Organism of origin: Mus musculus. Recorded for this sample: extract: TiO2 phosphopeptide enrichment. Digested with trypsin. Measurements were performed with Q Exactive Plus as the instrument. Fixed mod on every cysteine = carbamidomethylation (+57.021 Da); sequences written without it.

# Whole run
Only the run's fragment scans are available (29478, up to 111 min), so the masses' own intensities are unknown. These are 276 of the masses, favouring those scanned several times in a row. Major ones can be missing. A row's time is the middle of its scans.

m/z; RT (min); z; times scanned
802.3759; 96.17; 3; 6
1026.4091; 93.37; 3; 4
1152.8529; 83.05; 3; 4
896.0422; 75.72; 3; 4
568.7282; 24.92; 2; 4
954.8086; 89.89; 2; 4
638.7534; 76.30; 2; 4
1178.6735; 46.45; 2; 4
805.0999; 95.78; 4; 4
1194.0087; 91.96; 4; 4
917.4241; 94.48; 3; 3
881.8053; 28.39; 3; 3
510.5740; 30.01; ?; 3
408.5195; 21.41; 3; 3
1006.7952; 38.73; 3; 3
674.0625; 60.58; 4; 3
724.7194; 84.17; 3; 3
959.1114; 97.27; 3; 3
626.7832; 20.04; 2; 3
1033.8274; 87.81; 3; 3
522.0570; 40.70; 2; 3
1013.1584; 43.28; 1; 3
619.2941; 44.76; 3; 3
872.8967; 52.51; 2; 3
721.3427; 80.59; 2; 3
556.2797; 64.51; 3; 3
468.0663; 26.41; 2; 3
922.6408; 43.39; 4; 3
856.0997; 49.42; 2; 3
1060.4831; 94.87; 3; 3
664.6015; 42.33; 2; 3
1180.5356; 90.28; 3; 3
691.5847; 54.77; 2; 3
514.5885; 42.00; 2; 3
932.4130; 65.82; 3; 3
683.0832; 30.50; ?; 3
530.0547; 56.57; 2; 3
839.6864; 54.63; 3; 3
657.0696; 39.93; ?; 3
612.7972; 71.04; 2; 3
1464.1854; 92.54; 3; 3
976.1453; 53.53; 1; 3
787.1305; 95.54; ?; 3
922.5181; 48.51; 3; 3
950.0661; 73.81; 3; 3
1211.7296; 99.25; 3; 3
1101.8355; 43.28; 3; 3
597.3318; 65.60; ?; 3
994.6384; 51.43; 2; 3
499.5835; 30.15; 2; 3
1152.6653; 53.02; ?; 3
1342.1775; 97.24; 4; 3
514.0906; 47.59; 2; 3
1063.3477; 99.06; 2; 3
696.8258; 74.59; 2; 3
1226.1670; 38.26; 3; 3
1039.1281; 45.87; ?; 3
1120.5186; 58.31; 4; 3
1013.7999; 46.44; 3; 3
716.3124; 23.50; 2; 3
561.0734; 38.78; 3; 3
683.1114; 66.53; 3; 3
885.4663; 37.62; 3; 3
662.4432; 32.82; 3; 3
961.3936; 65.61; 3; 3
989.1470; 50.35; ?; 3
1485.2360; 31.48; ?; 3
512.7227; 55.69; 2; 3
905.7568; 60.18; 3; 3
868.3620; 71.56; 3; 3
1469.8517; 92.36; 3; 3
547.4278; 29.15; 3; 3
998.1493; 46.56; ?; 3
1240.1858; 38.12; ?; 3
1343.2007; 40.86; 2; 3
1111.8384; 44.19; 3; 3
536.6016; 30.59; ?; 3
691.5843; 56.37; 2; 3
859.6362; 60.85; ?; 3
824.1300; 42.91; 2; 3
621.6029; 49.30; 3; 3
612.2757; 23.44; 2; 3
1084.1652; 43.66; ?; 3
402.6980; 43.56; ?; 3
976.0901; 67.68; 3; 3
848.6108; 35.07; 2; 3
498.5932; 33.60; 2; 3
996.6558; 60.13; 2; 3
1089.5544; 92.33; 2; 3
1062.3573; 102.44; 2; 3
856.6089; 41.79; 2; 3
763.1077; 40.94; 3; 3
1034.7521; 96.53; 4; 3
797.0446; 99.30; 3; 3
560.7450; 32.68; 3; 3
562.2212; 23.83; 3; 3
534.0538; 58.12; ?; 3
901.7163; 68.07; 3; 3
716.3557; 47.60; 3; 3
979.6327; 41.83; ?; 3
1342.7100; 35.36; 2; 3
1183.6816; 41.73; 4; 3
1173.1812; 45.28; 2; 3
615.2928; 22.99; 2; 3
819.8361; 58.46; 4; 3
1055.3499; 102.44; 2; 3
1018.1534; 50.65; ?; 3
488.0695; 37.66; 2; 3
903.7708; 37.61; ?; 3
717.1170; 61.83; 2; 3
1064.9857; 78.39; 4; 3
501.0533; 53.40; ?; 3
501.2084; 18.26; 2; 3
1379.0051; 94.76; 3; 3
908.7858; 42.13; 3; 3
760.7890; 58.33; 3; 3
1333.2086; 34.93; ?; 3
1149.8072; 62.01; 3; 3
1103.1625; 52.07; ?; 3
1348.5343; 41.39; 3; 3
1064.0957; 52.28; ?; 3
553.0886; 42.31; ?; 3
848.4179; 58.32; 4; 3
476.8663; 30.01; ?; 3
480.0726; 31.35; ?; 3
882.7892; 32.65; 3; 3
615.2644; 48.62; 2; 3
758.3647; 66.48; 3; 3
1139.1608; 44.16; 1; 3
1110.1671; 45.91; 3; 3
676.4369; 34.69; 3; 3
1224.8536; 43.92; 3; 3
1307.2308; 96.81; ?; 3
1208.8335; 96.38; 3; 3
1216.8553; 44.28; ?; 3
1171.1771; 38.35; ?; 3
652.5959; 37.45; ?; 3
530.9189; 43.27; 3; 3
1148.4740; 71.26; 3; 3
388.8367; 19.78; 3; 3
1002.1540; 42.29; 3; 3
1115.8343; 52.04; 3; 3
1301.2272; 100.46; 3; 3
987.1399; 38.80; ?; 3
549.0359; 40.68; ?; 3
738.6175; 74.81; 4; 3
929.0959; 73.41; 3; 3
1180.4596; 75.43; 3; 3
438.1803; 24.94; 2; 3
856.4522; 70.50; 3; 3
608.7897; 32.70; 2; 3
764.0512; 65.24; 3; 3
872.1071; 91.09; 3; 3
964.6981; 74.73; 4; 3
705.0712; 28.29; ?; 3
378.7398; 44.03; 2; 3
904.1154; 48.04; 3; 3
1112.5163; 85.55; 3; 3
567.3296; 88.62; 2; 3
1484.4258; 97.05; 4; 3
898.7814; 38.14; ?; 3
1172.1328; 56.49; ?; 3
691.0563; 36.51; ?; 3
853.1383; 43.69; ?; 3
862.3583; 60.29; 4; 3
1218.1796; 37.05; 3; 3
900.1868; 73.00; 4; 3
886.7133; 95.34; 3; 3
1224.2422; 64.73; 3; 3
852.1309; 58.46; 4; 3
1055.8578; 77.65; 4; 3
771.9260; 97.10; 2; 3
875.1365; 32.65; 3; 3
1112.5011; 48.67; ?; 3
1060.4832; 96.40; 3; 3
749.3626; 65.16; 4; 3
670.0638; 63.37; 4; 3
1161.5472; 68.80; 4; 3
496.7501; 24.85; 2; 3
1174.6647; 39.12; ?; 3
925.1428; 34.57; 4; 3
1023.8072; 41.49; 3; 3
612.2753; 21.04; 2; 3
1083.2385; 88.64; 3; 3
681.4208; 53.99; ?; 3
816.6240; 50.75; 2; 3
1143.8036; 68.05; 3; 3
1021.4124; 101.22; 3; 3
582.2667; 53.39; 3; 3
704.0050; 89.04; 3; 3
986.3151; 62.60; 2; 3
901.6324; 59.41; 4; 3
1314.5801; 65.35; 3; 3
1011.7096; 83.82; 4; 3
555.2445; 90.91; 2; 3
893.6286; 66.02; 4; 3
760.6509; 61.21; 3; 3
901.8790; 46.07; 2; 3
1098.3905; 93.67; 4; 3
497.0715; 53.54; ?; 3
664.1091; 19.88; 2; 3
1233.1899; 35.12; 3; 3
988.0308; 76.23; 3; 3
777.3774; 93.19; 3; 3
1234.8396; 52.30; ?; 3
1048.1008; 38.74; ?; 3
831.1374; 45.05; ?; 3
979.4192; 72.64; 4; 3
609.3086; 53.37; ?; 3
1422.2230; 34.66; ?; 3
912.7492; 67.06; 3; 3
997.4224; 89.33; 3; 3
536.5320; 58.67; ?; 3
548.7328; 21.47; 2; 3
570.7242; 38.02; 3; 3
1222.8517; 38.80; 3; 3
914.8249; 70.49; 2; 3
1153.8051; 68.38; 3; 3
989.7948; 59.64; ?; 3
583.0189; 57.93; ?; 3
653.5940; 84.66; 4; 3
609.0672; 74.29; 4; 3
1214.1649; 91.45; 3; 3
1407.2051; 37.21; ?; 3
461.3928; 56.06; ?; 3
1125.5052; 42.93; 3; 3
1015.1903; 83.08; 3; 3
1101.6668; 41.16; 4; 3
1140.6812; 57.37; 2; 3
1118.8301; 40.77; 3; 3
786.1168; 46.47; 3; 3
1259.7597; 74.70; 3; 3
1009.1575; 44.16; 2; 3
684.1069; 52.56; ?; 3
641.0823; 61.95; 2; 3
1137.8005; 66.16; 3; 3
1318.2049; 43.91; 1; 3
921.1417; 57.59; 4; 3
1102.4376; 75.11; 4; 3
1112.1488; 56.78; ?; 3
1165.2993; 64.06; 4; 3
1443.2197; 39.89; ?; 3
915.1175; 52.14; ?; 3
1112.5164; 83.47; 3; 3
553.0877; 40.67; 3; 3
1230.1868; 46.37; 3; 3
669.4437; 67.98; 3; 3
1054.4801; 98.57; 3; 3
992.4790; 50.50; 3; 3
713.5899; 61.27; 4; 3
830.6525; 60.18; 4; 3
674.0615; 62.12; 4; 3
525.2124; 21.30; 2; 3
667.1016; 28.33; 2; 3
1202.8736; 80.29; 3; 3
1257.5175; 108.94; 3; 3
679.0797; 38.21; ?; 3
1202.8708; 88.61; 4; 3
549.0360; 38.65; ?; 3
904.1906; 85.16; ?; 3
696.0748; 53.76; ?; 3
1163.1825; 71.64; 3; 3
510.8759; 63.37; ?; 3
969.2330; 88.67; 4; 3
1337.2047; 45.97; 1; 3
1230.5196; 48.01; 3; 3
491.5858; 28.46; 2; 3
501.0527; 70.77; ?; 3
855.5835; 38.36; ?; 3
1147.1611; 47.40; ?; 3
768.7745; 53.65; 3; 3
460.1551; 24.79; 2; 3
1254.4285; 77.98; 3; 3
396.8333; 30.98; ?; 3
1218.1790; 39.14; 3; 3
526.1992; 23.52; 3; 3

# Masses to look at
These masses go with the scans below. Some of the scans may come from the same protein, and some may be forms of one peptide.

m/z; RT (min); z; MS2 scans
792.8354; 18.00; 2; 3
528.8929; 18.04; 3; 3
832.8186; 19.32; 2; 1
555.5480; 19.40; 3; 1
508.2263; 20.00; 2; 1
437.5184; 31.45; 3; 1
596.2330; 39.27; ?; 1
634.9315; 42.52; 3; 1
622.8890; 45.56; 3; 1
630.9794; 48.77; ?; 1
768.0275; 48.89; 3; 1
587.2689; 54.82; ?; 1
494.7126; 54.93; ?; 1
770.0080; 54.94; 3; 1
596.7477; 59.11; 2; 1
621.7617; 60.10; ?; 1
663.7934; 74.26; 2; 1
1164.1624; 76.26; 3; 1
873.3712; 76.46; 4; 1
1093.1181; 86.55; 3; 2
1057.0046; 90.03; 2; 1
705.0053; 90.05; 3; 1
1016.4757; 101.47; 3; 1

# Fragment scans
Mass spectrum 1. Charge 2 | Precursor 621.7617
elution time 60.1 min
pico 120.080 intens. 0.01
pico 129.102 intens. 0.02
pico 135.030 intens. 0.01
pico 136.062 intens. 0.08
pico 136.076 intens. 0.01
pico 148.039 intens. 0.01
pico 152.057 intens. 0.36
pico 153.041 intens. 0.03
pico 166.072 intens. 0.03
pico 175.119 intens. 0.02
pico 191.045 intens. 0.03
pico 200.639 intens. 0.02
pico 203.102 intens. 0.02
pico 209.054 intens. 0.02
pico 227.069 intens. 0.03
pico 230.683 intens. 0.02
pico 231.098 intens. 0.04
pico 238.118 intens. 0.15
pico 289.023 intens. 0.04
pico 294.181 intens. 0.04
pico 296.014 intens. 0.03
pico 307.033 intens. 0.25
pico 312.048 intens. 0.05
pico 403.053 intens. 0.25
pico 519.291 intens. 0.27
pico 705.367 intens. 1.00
Interpretation: SDS(ph)PAWSLSGR
Match probability: 65%
Lower-ranked matches: S(ph)DSPAWSLSGR - 10%
Source protein: PR domain zinc finger protein 2 (Prdm2, A2A7B5), if the peptide is right
Labelled peaks under the best match: 175.12 (y1), 519.29 (y5), 705.37 (y6)

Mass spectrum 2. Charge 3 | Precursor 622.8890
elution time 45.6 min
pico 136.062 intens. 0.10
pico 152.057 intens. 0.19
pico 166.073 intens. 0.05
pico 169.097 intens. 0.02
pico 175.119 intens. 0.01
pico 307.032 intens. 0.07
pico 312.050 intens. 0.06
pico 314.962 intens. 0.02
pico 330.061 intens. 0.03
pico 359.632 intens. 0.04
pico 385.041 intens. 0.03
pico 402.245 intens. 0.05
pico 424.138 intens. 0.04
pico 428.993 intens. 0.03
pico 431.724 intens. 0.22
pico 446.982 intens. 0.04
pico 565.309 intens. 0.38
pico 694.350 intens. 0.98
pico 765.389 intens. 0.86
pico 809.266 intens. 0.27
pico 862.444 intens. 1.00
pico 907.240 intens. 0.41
Interpretation: GS(ph)HCSGS(ph)GDPAEYNLR
Match probability: 40%
Lower-ranked matches: GS(ph)HCS(ph)GSGDPAEYNLR - 35%; GSHCS(ph)GS(ph)GDPAEYNLR - 10%
Source protein: Prelamin-A/C (Lmna, P48678)
Labelled peaks under the best match: 169.10 (int. PA), 175.12 (y1), 402.25 (y3), 424.14 (b4-H3PO4), 431.72 (y7(2+)), 565.31 (y4), 694.35 (y5), 765.39 (y6), 862.44 (y7), 907.24 (b9-H3PO4)

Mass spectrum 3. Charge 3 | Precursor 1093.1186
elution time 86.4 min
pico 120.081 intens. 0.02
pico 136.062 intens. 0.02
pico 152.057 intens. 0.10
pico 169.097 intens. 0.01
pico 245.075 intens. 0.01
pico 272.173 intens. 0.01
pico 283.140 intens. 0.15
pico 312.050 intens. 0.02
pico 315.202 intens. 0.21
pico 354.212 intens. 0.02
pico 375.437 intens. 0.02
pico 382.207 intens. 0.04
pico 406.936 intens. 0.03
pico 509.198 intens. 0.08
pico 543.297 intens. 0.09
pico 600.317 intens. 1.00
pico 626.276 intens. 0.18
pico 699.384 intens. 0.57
Interpretation: EDPGQVSSFFNSEEAES(ph)GEDEDIVGPMPAK
Match probability: 20%
Lower-ranked matches: EDPGQVSS(ph)FFNSEEAESGEDEDIVGPMPAK - 15%; EDPGQVSSFFNS(ph)EEAESGEDEDIVGPMPAK - 15%; EDPGQVS(ph)SFFNSEEAESGEDEDIVGPMPAK - 10%
Source protein: GPALPP motifs-containing protein 1 (Gpalpp1, Q69ZC8), if the peptide is right
Labelled peaks under the best match: 120.08 (imm. F), 169.10 (int. PA), 245.08 (b2), 283.14 (int. PGQ), 315.20 (y3), 382.21 (int. PGQV), 509.20 (b5-H2O), 543.30 (y5), 600.32 (y6), 626.28 (b6), 699.38 (y7)

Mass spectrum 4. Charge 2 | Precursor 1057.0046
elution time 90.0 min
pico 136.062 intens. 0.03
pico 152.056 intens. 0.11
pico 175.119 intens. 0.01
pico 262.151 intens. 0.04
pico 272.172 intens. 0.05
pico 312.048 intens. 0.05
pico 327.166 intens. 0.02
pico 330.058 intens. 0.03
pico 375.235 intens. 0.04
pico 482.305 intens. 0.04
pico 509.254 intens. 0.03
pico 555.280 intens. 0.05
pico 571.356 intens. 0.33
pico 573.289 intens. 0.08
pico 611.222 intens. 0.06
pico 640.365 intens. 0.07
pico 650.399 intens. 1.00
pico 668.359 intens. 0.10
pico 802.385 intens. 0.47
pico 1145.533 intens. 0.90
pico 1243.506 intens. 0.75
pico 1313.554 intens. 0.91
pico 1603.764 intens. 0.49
Interpretation: SGSIVELLAGGGSSCS(ph)PVLSR
Match probability: 65%
Lower-ranked matches: SGSIVELLAGGGSS(ph)CSPVLSR - 15%; SGSIVELLAGGGS(ph)SCSPVLSR - 10%
Source protein: Huntingtin (Htt, P42859)
Labelled peaks under the best match: 175.12 (y1), 262.15 (y2), 327.17 (b4-H2O), 375.24 (y3), 555.28 (b6-H2O), 571.36 (y5), 573.29 (b6), 668.36 (b7-H2O), 1145.53 (y12-H3PO4), 1243.51 (y12)

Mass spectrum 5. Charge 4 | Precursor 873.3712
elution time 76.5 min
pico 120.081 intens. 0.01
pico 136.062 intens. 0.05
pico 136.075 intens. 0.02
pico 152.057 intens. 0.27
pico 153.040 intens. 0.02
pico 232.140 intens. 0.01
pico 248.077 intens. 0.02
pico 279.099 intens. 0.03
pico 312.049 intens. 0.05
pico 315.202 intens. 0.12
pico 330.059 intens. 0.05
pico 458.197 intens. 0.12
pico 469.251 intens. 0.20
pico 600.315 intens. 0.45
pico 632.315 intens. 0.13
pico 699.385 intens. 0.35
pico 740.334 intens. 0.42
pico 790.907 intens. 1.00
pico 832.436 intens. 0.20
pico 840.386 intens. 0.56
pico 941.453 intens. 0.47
Interpretation: GREDPGQVS(ph)SFFNSEEAESGEDEDIVGPMPAK
Match probability: 15%
Lower-ranked matches: GREDPGQVSS(ph)FFNSEEAESGEDEDIVGPMPAK - 15%; GREDPGQVSSFFNSEEAES(ph)GEDEDIVGPMPAK - 15%; GREDPGQVSSFFNS(ph)EEAESGEDEDIVGPMPAK - 15%
Source protein: GPALPP motifs-containing protein 1 (Gpalpp1, Q69ZC8), if the peptide is right
Labelled peaks under the best match: 120.08 (imm. F), 315.20 (y3), 458.20 (b4), 600.32 (y6), 699.39 (y7), 740.33 (b7)

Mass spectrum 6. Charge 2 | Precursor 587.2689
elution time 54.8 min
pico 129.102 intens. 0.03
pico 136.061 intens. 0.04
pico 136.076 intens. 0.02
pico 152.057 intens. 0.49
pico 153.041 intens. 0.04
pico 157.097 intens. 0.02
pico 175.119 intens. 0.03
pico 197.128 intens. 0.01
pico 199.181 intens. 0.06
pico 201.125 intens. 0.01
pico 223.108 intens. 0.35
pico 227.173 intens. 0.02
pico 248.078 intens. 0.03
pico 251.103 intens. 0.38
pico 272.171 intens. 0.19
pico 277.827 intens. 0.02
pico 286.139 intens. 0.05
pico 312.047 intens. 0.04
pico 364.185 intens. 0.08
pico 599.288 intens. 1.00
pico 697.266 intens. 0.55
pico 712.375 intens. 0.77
Interpretation: SYLLGNSS(ph)PR
Match probability: 85%
Lower-ranked matches: SYLLGNS(ph)SPR - 15%
Source protein: Prelamin-A/C (Lmna, P48678)
Labelled peaks under the best match: 136.08 (imm. Y), 175.12 (y1), 223.11 (a2), 251.10 (b2), 272.17 (y2), 364.19 (b3), 599.29 (y6-H3PO4), 697.27 (y6), 712.38 (y7-H3PO4)

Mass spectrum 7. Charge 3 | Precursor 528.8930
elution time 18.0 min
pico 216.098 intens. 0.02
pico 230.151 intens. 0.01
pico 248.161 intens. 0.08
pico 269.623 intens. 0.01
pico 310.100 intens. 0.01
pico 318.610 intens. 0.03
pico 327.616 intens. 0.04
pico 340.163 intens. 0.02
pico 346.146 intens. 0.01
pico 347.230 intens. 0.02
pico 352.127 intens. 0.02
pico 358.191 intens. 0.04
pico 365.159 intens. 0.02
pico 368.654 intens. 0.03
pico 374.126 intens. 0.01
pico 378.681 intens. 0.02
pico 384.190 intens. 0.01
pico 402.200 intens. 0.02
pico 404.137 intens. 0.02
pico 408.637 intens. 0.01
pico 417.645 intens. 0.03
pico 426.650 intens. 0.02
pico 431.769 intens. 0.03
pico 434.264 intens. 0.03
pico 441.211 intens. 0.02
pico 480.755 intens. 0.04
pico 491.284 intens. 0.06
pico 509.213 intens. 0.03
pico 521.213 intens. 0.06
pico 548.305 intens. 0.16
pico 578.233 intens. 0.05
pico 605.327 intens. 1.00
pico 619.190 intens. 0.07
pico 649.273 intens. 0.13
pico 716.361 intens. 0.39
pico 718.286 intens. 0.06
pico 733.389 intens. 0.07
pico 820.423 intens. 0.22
Interpretation: ASS(ph)HSSQSQGGGSVTK
Match probability: 40%
Lower-ranked matches: AS(ph)SHSSQSQGGGSVTK - 40%; ASSHS(ph)SQSQGGGSVTK - 10%; ASSHSS(ph)QSQGGGSVTK - 10%
Source protein: Prelamin-A/C (Lmna, P48678)
Labelled peaks under the best match: 216.10 (int. SQ), 230.15 (y2-H2O), 248.16 (y2), 310.10 (b6-H2O(2+)), 347.23 (y3), 358.19 (y8-H2O(2+)), 365.16 (b4-H3PO4), 374.13 (b7-H2O(2+)), 402.20 (y9-NH3(2+)), 417.65 (b8-H2O(2+)), 426.65 (b8(2+)), 434.26 (y4), 491.28 (y5), 548.31 (y6), 605.33 (y7), 619.19 (b6-H2O), 716.36 (y8-NH3), 733.39 (y8), 820.42 (y9)

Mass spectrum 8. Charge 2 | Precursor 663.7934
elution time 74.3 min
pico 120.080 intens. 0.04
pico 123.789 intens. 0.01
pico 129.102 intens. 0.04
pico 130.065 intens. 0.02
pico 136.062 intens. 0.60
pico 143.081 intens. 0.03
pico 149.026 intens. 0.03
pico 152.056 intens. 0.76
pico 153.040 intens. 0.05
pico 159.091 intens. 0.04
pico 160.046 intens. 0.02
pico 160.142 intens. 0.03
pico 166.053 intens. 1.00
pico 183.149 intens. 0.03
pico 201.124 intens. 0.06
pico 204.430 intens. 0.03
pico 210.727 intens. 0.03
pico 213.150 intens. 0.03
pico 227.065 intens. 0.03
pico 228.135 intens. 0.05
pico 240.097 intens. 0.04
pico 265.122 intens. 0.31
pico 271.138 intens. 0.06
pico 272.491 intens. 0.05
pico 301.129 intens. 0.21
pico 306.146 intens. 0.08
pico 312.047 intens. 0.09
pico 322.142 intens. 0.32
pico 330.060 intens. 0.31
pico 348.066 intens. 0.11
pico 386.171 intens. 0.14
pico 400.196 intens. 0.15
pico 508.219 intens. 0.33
Interpretation: AAQDSFAAGWGVM(ox)
Match probability: 99%
Source protein: Enolase 1 (ENO1, P00924, Saccharomyces cerevisiae), a common contaminant
Labelled peaks: 120.08 (imm. F), 143.08 (b2), 159.09 (imm. W), 166.05 (y1), 201.12 (y2-CH4SO), 265.12 (y2), 271.14 (b3), 301.13 (int. GWG), 306.15 (int. SFA), 322.14 (y3), 386.17 (b4), 400.20 (int. GWGV), 508.22 (y4)

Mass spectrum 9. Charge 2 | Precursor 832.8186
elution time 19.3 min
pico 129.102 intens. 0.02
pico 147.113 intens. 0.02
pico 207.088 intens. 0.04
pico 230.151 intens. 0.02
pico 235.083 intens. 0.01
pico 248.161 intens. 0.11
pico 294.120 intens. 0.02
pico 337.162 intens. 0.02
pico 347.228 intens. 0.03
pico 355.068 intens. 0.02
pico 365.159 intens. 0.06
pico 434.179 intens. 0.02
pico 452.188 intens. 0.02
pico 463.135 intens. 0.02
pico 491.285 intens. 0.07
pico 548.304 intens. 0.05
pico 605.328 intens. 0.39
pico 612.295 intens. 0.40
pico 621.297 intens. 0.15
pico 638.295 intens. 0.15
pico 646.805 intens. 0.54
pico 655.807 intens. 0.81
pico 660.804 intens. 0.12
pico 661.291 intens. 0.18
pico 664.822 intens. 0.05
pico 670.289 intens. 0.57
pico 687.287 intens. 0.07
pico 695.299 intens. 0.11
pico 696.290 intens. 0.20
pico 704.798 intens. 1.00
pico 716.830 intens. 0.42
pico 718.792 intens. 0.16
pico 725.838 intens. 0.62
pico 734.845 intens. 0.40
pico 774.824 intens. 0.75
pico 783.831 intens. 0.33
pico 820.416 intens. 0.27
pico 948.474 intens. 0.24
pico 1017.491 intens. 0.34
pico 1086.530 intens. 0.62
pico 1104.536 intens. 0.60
Interpretation: ASS(ph)HSS(ph)QSQGGGSVTK
Match probability: 75%
Lower-ranked matches: AS(ph)SHSS(ph)QSQGGGSVTK - 25%
Source protein: Prelamin-A/C (Lmna, P48678)
Labelled peaks under the best match: 129.10 (y1-H2O), 147.11 (y1), 230.15 (y2-H2O), 248.16 (y2), 347.23 (y3), 365.16 (b4-H3PO4), 452.19 (b5-H3PO4), 463.14 (b4), 491.29 (y5), 548.30 (y6), 605.33 (y7), 621.30 (y13-H3PO4(2+)), 670.29 (y13(2+)), 704.80 (y14-H3PO4(2+)), 783.83 (precursor-H3PO4(2+)), 820.42 (y9), 948.47 (y10), 1017.49 (y11-H3PO4), 1104.54 (y12-H3PO4)

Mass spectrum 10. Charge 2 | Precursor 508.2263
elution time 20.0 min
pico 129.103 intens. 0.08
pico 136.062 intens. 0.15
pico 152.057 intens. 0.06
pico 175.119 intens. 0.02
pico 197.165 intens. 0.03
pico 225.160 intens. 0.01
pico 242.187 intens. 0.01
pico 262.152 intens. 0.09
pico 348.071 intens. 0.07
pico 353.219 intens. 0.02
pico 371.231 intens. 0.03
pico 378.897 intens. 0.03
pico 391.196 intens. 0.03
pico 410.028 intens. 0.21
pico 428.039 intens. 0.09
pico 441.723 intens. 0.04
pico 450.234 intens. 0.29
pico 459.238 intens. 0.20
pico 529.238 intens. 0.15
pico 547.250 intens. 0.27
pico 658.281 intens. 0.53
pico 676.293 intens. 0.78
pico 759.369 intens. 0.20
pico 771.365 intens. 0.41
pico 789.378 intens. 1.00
Interpretation: KLES(ph)SESR
Match probability: 60%
Lower-ranked matches: KLESS(ph)ESR - 35%
Source protein: Prelamin-A/C (Lmna, P48678)
Labelled peaks under the best match: 175.12 (y1), 225.16 (b2-NH3), 242.19 (b2), 262.15 (y2), 353.22 (b3-H2O), 371.23 (b3), 391.20 (y3), 459.24 (precursor-H3PO4(2+)), 547.25 (y5-H3PO4), 676.29 (y6-H3PO4), 789.38 (y7-H3PO4)

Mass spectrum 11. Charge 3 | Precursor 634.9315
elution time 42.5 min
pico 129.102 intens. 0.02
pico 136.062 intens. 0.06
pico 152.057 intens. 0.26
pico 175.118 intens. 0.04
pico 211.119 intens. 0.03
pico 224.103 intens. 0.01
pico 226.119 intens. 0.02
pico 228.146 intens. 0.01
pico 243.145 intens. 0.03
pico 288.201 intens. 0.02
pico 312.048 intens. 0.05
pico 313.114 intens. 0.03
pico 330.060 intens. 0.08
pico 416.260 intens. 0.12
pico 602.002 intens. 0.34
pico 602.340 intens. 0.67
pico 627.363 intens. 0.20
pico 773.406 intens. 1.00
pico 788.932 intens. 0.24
Interpretation: NKS(ph)NEDQSM(ox)GNWQIR
Match probability: 55%
Lower-ranked matches: NKSNEDQS(ph)M(ox)GNWQIR - 30%
Source protein: Prelamin-A/C (Lmna, P48678)
Labelled peaks under the best match: 175.12 (y1), 226.12 (b2-NH3), 243.15 (b2), 288.20 (y2), 416.26 (y3), 602.34 (y4), 773.41 (y6)

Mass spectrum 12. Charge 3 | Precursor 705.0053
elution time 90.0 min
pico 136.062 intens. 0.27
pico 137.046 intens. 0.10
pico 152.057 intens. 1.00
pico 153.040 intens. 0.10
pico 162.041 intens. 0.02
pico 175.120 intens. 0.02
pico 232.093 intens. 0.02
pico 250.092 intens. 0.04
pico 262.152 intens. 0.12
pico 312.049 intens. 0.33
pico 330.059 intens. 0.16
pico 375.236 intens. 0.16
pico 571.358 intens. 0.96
Interpretation: SGSIVELLAGGGSSCS(ph)PVLSR
Match probability: 60%
Lower-ranked matches: SGSIVELLAGGGSS(ph)CSPVLSR - 15%; SGSIVELLAGGGS(ph)SCSPVLSR - 10%
Source protein: Huntingtin (Htt, P42859)
Labelled peaks under the best match: 175.12 (y1), 232.09 (b3), 262.15 (y2), 375.24 (y3), 571.36 (y5)

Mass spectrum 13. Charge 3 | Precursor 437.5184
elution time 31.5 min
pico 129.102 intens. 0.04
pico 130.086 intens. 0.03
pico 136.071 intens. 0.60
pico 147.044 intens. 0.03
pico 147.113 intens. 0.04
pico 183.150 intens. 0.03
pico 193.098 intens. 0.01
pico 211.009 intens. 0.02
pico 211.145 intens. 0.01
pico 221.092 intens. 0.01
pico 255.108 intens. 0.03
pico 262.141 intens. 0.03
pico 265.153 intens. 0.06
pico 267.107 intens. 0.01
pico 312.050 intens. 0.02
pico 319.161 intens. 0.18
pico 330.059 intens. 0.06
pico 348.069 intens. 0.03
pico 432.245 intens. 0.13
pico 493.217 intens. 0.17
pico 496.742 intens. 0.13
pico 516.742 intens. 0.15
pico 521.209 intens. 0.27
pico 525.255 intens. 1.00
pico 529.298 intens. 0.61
Interpretation: YGS(ph)QEHPIGDK
Match probability: 99%
Source protein: Ras GTPase-activating protein 3 (Rasa3, Q60790)
Labelled peaks: 129.10 (y1-H2O), 130.09 (y1-NH3), 147.11 (y1), 183.15 (int. PI-CO), 193.10 (a2), 211.15 (int. PI), 221.09 (b2), 262.14 (y2), 265.15 (y5(2+)), 267.11 (int. EH), 319.16 (y3), 432.25 (y4), 496.74 (y9-H3PO4(2+)), 525.26 (y10-H3PO4(2+)), 529.30 (y5)

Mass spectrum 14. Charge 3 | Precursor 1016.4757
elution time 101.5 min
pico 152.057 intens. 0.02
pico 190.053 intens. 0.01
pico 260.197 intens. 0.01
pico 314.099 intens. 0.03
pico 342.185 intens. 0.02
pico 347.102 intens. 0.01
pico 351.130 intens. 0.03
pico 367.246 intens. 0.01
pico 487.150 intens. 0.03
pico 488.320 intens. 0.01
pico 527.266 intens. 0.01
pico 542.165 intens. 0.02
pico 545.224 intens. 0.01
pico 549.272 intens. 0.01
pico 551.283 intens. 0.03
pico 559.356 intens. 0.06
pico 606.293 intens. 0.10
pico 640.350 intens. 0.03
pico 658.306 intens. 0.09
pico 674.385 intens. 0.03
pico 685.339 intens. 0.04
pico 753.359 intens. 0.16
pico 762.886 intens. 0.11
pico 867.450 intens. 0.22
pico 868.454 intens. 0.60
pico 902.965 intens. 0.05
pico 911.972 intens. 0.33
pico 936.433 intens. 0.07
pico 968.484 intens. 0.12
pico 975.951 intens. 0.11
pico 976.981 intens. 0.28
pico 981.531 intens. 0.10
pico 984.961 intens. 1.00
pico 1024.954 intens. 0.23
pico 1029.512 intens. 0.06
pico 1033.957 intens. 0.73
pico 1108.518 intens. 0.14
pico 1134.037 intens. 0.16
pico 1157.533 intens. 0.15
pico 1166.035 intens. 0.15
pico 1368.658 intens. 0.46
Interpretation: MGQPMLPILPPQLDSNDSET(ph)EDATVLR
Match probability: 40%
Lower-ranked matches: MGQPMLPILPPQLDSNDS(ph)ETEDATVLR - 40%; MGQPMLPILPPQLDS(ph)NDSETEDATVLR - 10%
Source protein: FK506-binding protein 15 (Fkbp15, Q6P9Q6)
Labelled peaks under the best match: 342.19 (int. PML), 488.32 (y4), 545.22 (b5), 551.28 (int. PPQLD), 559.36 (y5), 658.31 (b6), 674.39 (y6), 868.45 (b8), 936.43 (y17-H3PO4(2+)), 981.53 (b9), 984.96 (y18-H3PO4(2+)), 1024.95 (y18-H2O(2+)), 1033.96 (y18(2+))

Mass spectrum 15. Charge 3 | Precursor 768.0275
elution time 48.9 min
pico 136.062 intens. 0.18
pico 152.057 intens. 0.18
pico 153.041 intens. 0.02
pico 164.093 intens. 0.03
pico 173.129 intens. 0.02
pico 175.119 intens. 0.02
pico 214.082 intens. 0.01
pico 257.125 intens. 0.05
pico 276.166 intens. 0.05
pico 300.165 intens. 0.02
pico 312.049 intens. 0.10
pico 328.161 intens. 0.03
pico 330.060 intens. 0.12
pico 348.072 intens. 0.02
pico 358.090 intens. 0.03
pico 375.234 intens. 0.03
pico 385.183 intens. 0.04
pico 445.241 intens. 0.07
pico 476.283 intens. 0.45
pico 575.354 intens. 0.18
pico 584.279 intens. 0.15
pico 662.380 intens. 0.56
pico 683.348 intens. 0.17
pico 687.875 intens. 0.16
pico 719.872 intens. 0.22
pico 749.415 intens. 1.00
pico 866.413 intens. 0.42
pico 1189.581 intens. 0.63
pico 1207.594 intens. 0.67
Interpretation: AAGGAGAQVGGSISSGSS(ph)ASSVTVTR
Match probability: 60%
Lower-ranked matches: AAGGAGAQVGGSISSGS(ph)SASSVTVTR - 25%; AAGGAGAQVGGSISS(ph)GSSASSVTVTR - 10%
Source protein: Prelamin-A/C (Lmna, P48678)
Labelled peaks under the best match: 175.12 (y1), 257.13 (b4), 276.17 (y2), 300.17 (a5), 328.16 (b5), 375.23 (y3), 385.18 (b6), 445.24 (y9-H3PO4(2+)), 476.28 (y4), 575.35 (y5), 584.28 (b8), 662.38 (y6), 683.35 (b9), 749.42 (y7), 866.41 (b12-H2O), 1207.59 (y13-H3PO4)

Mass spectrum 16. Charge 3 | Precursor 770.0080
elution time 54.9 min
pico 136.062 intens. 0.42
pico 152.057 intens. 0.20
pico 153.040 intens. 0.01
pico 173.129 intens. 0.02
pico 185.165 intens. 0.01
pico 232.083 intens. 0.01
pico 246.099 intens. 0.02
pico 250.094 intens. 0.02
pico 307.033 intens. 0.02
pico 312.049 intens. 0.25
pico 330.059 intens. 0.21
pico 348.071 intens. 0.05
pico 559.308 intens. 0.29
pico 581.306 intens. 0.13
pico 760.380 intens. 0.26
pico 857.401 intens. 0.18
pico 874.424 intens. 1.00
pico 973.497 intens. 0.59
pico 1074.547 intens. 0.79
Interpretation: SKS(ph)NSLS(ph)EQLTVNSNPDTVK
Match probability: 15%
Lower-ranked matches: S(ph)KSNSLS(ph)EQLTVNSNPDTVK - 15%; S(ph)KSNS(ph)LSEQLTVNSNPDTVK - 15%; SKSNS(ph)LS(ph)EQLTVNSNPDTVK - 15%
Source protein: FK506-binding protein 15 (Fkbp15, Q6P9Q6), if the peptide is right
Labelled peaks under the best match: 559.31 (y5), 760.38 (y7), 857.40 (y8-NH3), 874.42 (y8), 973.50 (y9), 1074.55 (y10)

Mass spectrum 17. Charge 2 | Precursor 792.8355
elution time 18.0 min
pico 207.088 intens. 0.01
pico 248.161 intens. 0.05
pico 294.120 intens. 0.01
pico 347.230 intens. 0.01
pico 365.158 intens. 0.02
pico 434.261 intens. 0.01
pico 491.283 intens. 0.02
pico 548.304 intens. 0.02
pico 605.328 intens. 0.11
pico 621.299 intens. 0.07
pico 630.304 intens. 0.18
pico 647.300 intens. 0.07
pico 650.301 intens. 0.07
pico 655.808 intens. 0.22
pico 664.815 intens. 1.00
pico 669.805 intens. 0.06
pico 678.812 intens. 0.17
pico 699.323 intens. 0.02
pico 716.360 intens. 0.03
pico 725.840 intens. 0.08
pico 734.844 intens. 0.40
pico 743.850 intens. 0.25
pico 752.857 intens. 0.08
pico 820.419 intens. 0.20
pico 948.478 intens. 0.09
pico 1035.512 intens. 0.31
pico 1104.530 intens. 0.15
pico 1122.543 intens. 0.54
Interpretation: ASS(ph)HSSQSQGGGSVTK
Match probability: 50%
Lower-ranked matches: AS(ph)SHSSQSQGGGSVTK - 40%
Source protein: Prelamin-A/C (Lmna, P48678)
Labelled peaks under the best match: 248.16 (y2), 347.23 (y3), 365.16 (b4-H3PO4), 434.26 (y4), 491.28 (y5), 548.30 (y6), 605.33 (y7), 621.30 (y13-H2O(2+)), 630.30 (y13(2+)), 664.82 (y14-H3PO4(2+)), 716.36 (y8-NH3), 743.85 (precursor-H3PO4(2+)), 820.42 (y9), 948.48 (y10), 1035.51 (y11), 1104.53 (y12-H2O), 1122.54 (y12)

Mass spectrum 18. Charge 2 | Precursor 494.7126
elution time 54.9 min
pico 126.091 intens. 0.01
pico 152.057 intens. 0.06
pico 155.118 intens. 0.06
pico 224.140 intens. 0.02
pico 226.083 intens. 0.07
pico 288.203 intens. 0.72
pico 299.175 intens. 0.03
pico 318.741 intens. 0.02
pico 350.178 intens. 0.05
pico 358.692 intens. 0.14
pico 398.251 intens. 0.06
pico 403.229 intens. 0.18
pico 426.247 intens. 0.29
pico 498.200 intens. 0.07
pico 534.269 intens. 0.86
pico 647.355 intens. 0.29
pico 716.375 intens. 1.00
Interpretation: SSS(ph)LMDIR
Match probability: 95%
Source protein: Alsin (Als2, Q920R0)
Labelled peaks: 288.20 (y2), 358.69 (y6-H3PO4(2+)), 403.23 (y3), 534.27 (y4), 647.36 (y5), 716.38 (y6-H3PO4)

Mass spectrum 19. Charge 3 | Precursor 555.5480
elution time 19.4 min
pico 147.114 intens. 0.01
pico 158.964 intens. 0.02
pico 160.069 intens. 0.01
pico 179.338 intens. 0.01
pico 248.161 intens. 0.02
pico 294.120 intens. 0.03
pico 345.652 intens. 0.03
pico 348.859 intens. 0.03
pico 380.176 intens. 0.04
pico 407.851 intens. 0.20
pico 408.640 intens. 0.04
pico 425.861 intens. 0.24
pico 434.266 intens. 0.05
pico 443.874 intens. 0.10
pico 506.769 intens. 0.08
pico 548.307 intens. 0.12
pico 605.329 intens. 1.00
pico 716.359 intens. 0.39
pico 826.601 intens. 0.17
Interpretation: AS(ph)SHSS(ph)QSQGGGSVTK
Match probability: 10%
Lower-ranked matches: ASS(ph)HSS(ph)QSQGGGSVTK - 10%; ASSHS(ph)S(ph)QSQGGGSVTK - 10%; AS(ph)SHS(ph)SQSQGGGSVTK - 10%
Source protein: Prelamin-A/C (Lmna, P48678), if the peptide is right
Labelled peaks under the best match: 147.11 (y1), 248.16 (y2), 434.27 (y4), 548.31 (y6), 605.33 (y7), 716.36 (y8-NH3)

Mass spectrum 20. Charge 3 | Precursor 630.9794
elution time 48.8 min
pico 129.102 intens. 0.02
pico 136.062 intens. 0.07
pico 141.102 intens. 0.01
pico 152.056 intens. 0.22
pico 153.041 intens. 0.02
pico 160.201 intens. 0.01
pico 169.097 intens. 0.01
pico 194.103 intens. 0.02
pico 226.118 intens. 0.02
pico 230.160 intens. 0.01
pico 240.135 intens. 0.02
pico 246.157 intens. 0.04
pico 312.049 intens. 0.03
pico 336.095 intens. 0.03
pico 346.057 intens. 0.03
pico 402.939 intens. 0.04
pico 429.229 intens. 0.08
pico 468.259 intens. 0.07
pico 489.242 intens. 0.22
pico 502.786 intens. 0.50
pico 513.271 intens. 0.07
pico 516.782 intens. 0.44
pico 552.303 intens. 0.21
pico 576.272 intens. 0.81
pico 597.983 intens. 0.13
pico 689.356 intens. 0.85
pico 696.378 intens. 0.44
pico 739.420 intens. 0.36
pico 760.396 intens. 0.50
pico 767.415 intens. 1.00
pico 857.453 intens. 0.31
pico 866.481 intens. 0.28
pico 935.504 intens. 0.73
Interpretation: not identified

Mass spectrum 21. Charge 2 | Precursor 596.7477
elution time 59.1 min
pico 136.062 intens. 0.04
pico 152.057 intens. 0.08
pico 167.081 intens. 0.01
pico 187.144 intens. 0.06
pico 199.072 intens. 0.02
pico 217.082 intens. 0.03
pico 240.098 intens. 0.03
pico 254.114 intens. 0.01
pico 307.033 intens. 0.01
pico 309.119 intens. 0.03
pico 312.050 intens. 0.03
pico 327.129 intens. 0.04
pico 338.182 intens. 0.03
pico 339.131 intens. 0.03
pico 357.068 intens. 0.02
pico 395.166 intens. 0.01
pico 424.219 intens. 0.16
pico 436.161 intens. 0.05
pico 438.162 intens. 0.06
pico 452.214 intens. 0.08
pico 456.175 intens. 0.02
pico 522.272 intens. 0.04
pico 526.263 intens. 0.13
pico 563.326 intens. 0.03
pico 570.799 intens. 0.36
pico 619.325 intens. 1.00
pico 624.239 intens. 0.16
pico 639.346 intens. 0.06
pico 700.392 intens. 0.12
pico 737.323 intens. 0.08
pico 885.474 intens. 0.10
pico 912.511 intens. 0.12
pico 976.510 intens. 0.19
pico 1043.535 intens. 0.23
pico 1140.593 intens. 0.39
Interpretation: (pyro)-QQSEISTHS(ph)I
Match probability: 95%
Source protein: Ras GTPase-activating protein 3 (Rasa3, Q60790)
Labelled peaks: 240.10 (b2), 309.12 (b3-H2O), 327.13 (b3), 338.18 (y3-H3PO4), 436.16 (y3), 438.16 (b4-H2O), 456.18 (b4), 526.26 (y5-H3PO4), 624.24 (y5), 639.35 (y6-H3PO4), 737.32 (y6)

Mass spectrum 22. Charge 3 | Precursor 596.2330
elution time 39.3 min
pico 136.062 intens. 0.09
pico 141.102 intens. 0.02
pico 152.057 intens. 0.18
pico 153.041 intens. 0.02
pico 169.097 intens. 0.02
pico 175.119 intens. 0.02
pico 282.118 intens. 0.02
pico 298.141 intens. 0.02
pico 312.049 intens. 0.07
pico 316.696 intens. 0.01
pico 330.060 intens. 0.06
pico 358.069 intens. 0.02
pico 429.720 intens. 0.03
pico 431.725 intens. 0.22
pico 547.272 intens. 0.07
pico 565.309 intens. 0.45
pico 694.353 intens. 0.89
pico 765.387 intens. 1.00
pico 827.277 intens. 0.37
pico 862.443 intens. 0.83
Interpretation: GSHCS(ph)GSGDPAEYNLR
Match probability: 45%
Lower-ranked matches: GSHCSGS(ph)GDPAEYNLR - 40%; GS(ph)HCSGSGDPAEYNLR - 5%
Source protein: Prelamin-A/C (Lmna, P48678)
Labelled peaks under the best match: 141.10 (int. PA-CO), 169.10 (int. PA), 175.12 (y1), 282.12 (b3), 298.14 (int. PAE), 431.73 (y7(2+)), 565.31 (y4), 694.35 (y5), 765.39 (y6), 827.28 (b9-H3PO4), 862.44 (y7)

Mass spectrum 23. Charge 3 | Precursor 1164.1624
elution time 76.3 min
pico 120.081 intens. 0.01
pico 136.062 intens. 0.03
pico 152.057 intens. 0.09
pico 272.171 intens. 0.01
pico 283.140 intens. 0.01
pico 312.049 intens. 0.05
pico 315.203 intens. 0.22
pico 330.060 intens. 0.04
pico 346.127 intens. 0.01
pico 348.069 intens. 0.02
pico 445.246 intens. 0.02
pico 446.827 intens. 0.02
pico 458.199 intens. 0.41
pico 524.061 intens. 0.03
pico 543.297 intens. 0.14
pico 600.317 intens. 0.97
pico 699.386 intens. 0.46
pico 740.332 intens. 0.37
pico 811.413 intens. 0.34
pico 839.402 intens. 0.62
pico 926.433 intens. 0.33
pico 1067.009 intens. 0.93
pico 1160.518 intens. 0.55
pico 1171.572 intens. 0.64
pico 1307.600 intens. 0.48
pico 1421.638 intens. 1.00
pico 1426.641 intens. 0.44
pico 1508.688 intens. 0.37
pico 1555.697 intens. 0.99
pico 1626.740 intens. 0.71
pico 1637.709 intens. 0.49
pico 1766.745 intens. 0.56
Interpretation: GREDPGQVSSFFNSEEAES(ph)GEDEDIVGPMPAK
Match probability: 98%
Source protein: GPALPP motifs-containing protein 1 (Gpalpp1, Q69ZC8)
Labelled peaks: 120.08 (imm. F), 283.14 (int. PGQ), 315.20 (y3), 346.13 (int. SEE), 458.20 (b4), 543.30 (y5), 600.32 (y6), 699.39 (y7), 740.33 (b7), 839.40 (b8), 926.43 (b9), 1171.57 (y11), 1307.60 (b12), 1421.64 (b13), 1426.64 (y14-H3PO4), 1508.69 (b14), 1555.70 (y15-H3PO4), 1626.74 (y16-H3PO4), 1637.71 (b15), 1766.75 (b16)

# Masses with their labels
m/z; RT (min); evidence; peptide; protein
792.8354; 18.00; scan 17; ASS(ph)HSSQSQGGGSVTK (site uncertain); Lmna
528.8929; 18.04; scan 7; ASS(ph)HSSQSQGGGSVTK (site uncertain); Lmna
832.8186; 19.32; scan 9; ASS(ph)HSS(ph)QSQGGGSVTK (site uncertain); Lmna
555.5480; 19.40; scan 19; AS(ph)SHSS(ph)QSQGGGSVTK (only a guess); Lmna, if the peptide is right
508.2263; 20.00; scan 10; KLES(ph)SESR (site uncertain); Lmna
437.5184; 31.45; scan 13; YGS(ph)QEHPIGDK; Rasa3
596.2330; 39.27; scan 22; GSHCS(ph)GSGDPAEYNLR (site uncertain); Lmna
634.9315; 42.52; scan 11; NKS(ph)NEDQSM(ox)GNWQIR (site uncertain); Lmna
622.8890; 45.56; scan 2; GS(ph)HCSGS(ph)GDPAEYNLR (site uncertain); Lmna
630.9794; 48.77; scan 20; unknown; -
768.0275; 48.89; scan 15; AAGGAGAQVGGSISSGSS(ph)ASSVTVTR (site uncertain); Lmna
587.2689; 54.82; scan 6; SYLLGNSS(ph)PR (site uncertain); Lmna
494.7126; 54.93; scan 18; SSS(ph)LMDIR; Als2
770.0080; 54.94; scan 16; SKS(ph)NSLS(ph)EQLTVNSNPDTVK (only a guess); Fkbp15, if the peptide is right
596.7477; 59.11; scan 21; (pyro)-QQSEISTHS(ph)I; Rasa3
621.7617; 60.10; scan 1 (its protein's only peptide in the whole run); SDS(ph)PAWSLSGR (uncertain); Prdm2, if the peptide is right (rests on one peptide)
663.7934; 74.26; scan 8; AAQDSFAAGWGVM(ox); ENO1 of Saccharomyces cerevisiae, a contaminant
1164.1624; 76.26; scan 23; GREDPGQVSSFFNSEEAES(ph)GEDEDIVGPMPAK; Gpalpp1
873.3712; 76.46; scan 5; GREDPGQVS(ph)SFFNSEEAESGEDEDIVGPMPAK (only a guess); Gpalpp1, if the peptide is right
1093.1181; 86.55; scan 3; EDPGQVSSFFNSEEAES(ph)GEDEDIVGPMPAK (only a guess); Gpalpp1, if the peptide is right
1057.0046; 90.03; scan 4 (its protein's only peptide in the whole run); SGSIVELLAGGGSSCS(ph)PVLSR (site uncertain); Htt (rests on one peptide)
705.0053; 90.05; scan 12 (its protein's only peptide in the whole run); SGSIVELLAGGGSSCS(ph)PVLSR (site uncertain); Htt (rests on one peptide)
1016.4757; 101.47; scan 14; MGQPMLPILPPQLDSNDSET(ph)EDATVLR (site uncertain); Fkbp15

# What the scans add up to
- Scans 2, 6, 7, 9, 10, 11, 15, 17 and 22: 6 peptides of Prelamin-A/C (Lmna, P48678). These scans cover residues 402-417, 420-427, 456-470, 569-584, 600-625 and 646-655 of its 665 residues. Scan 19 may belong here too.
- Scans 13 and 21: 2 peptides of Ras GTPase-activating protein 3 (Rasa3, Q60790). These scans cover residues 807-817 and 825-834 of its 834 residues.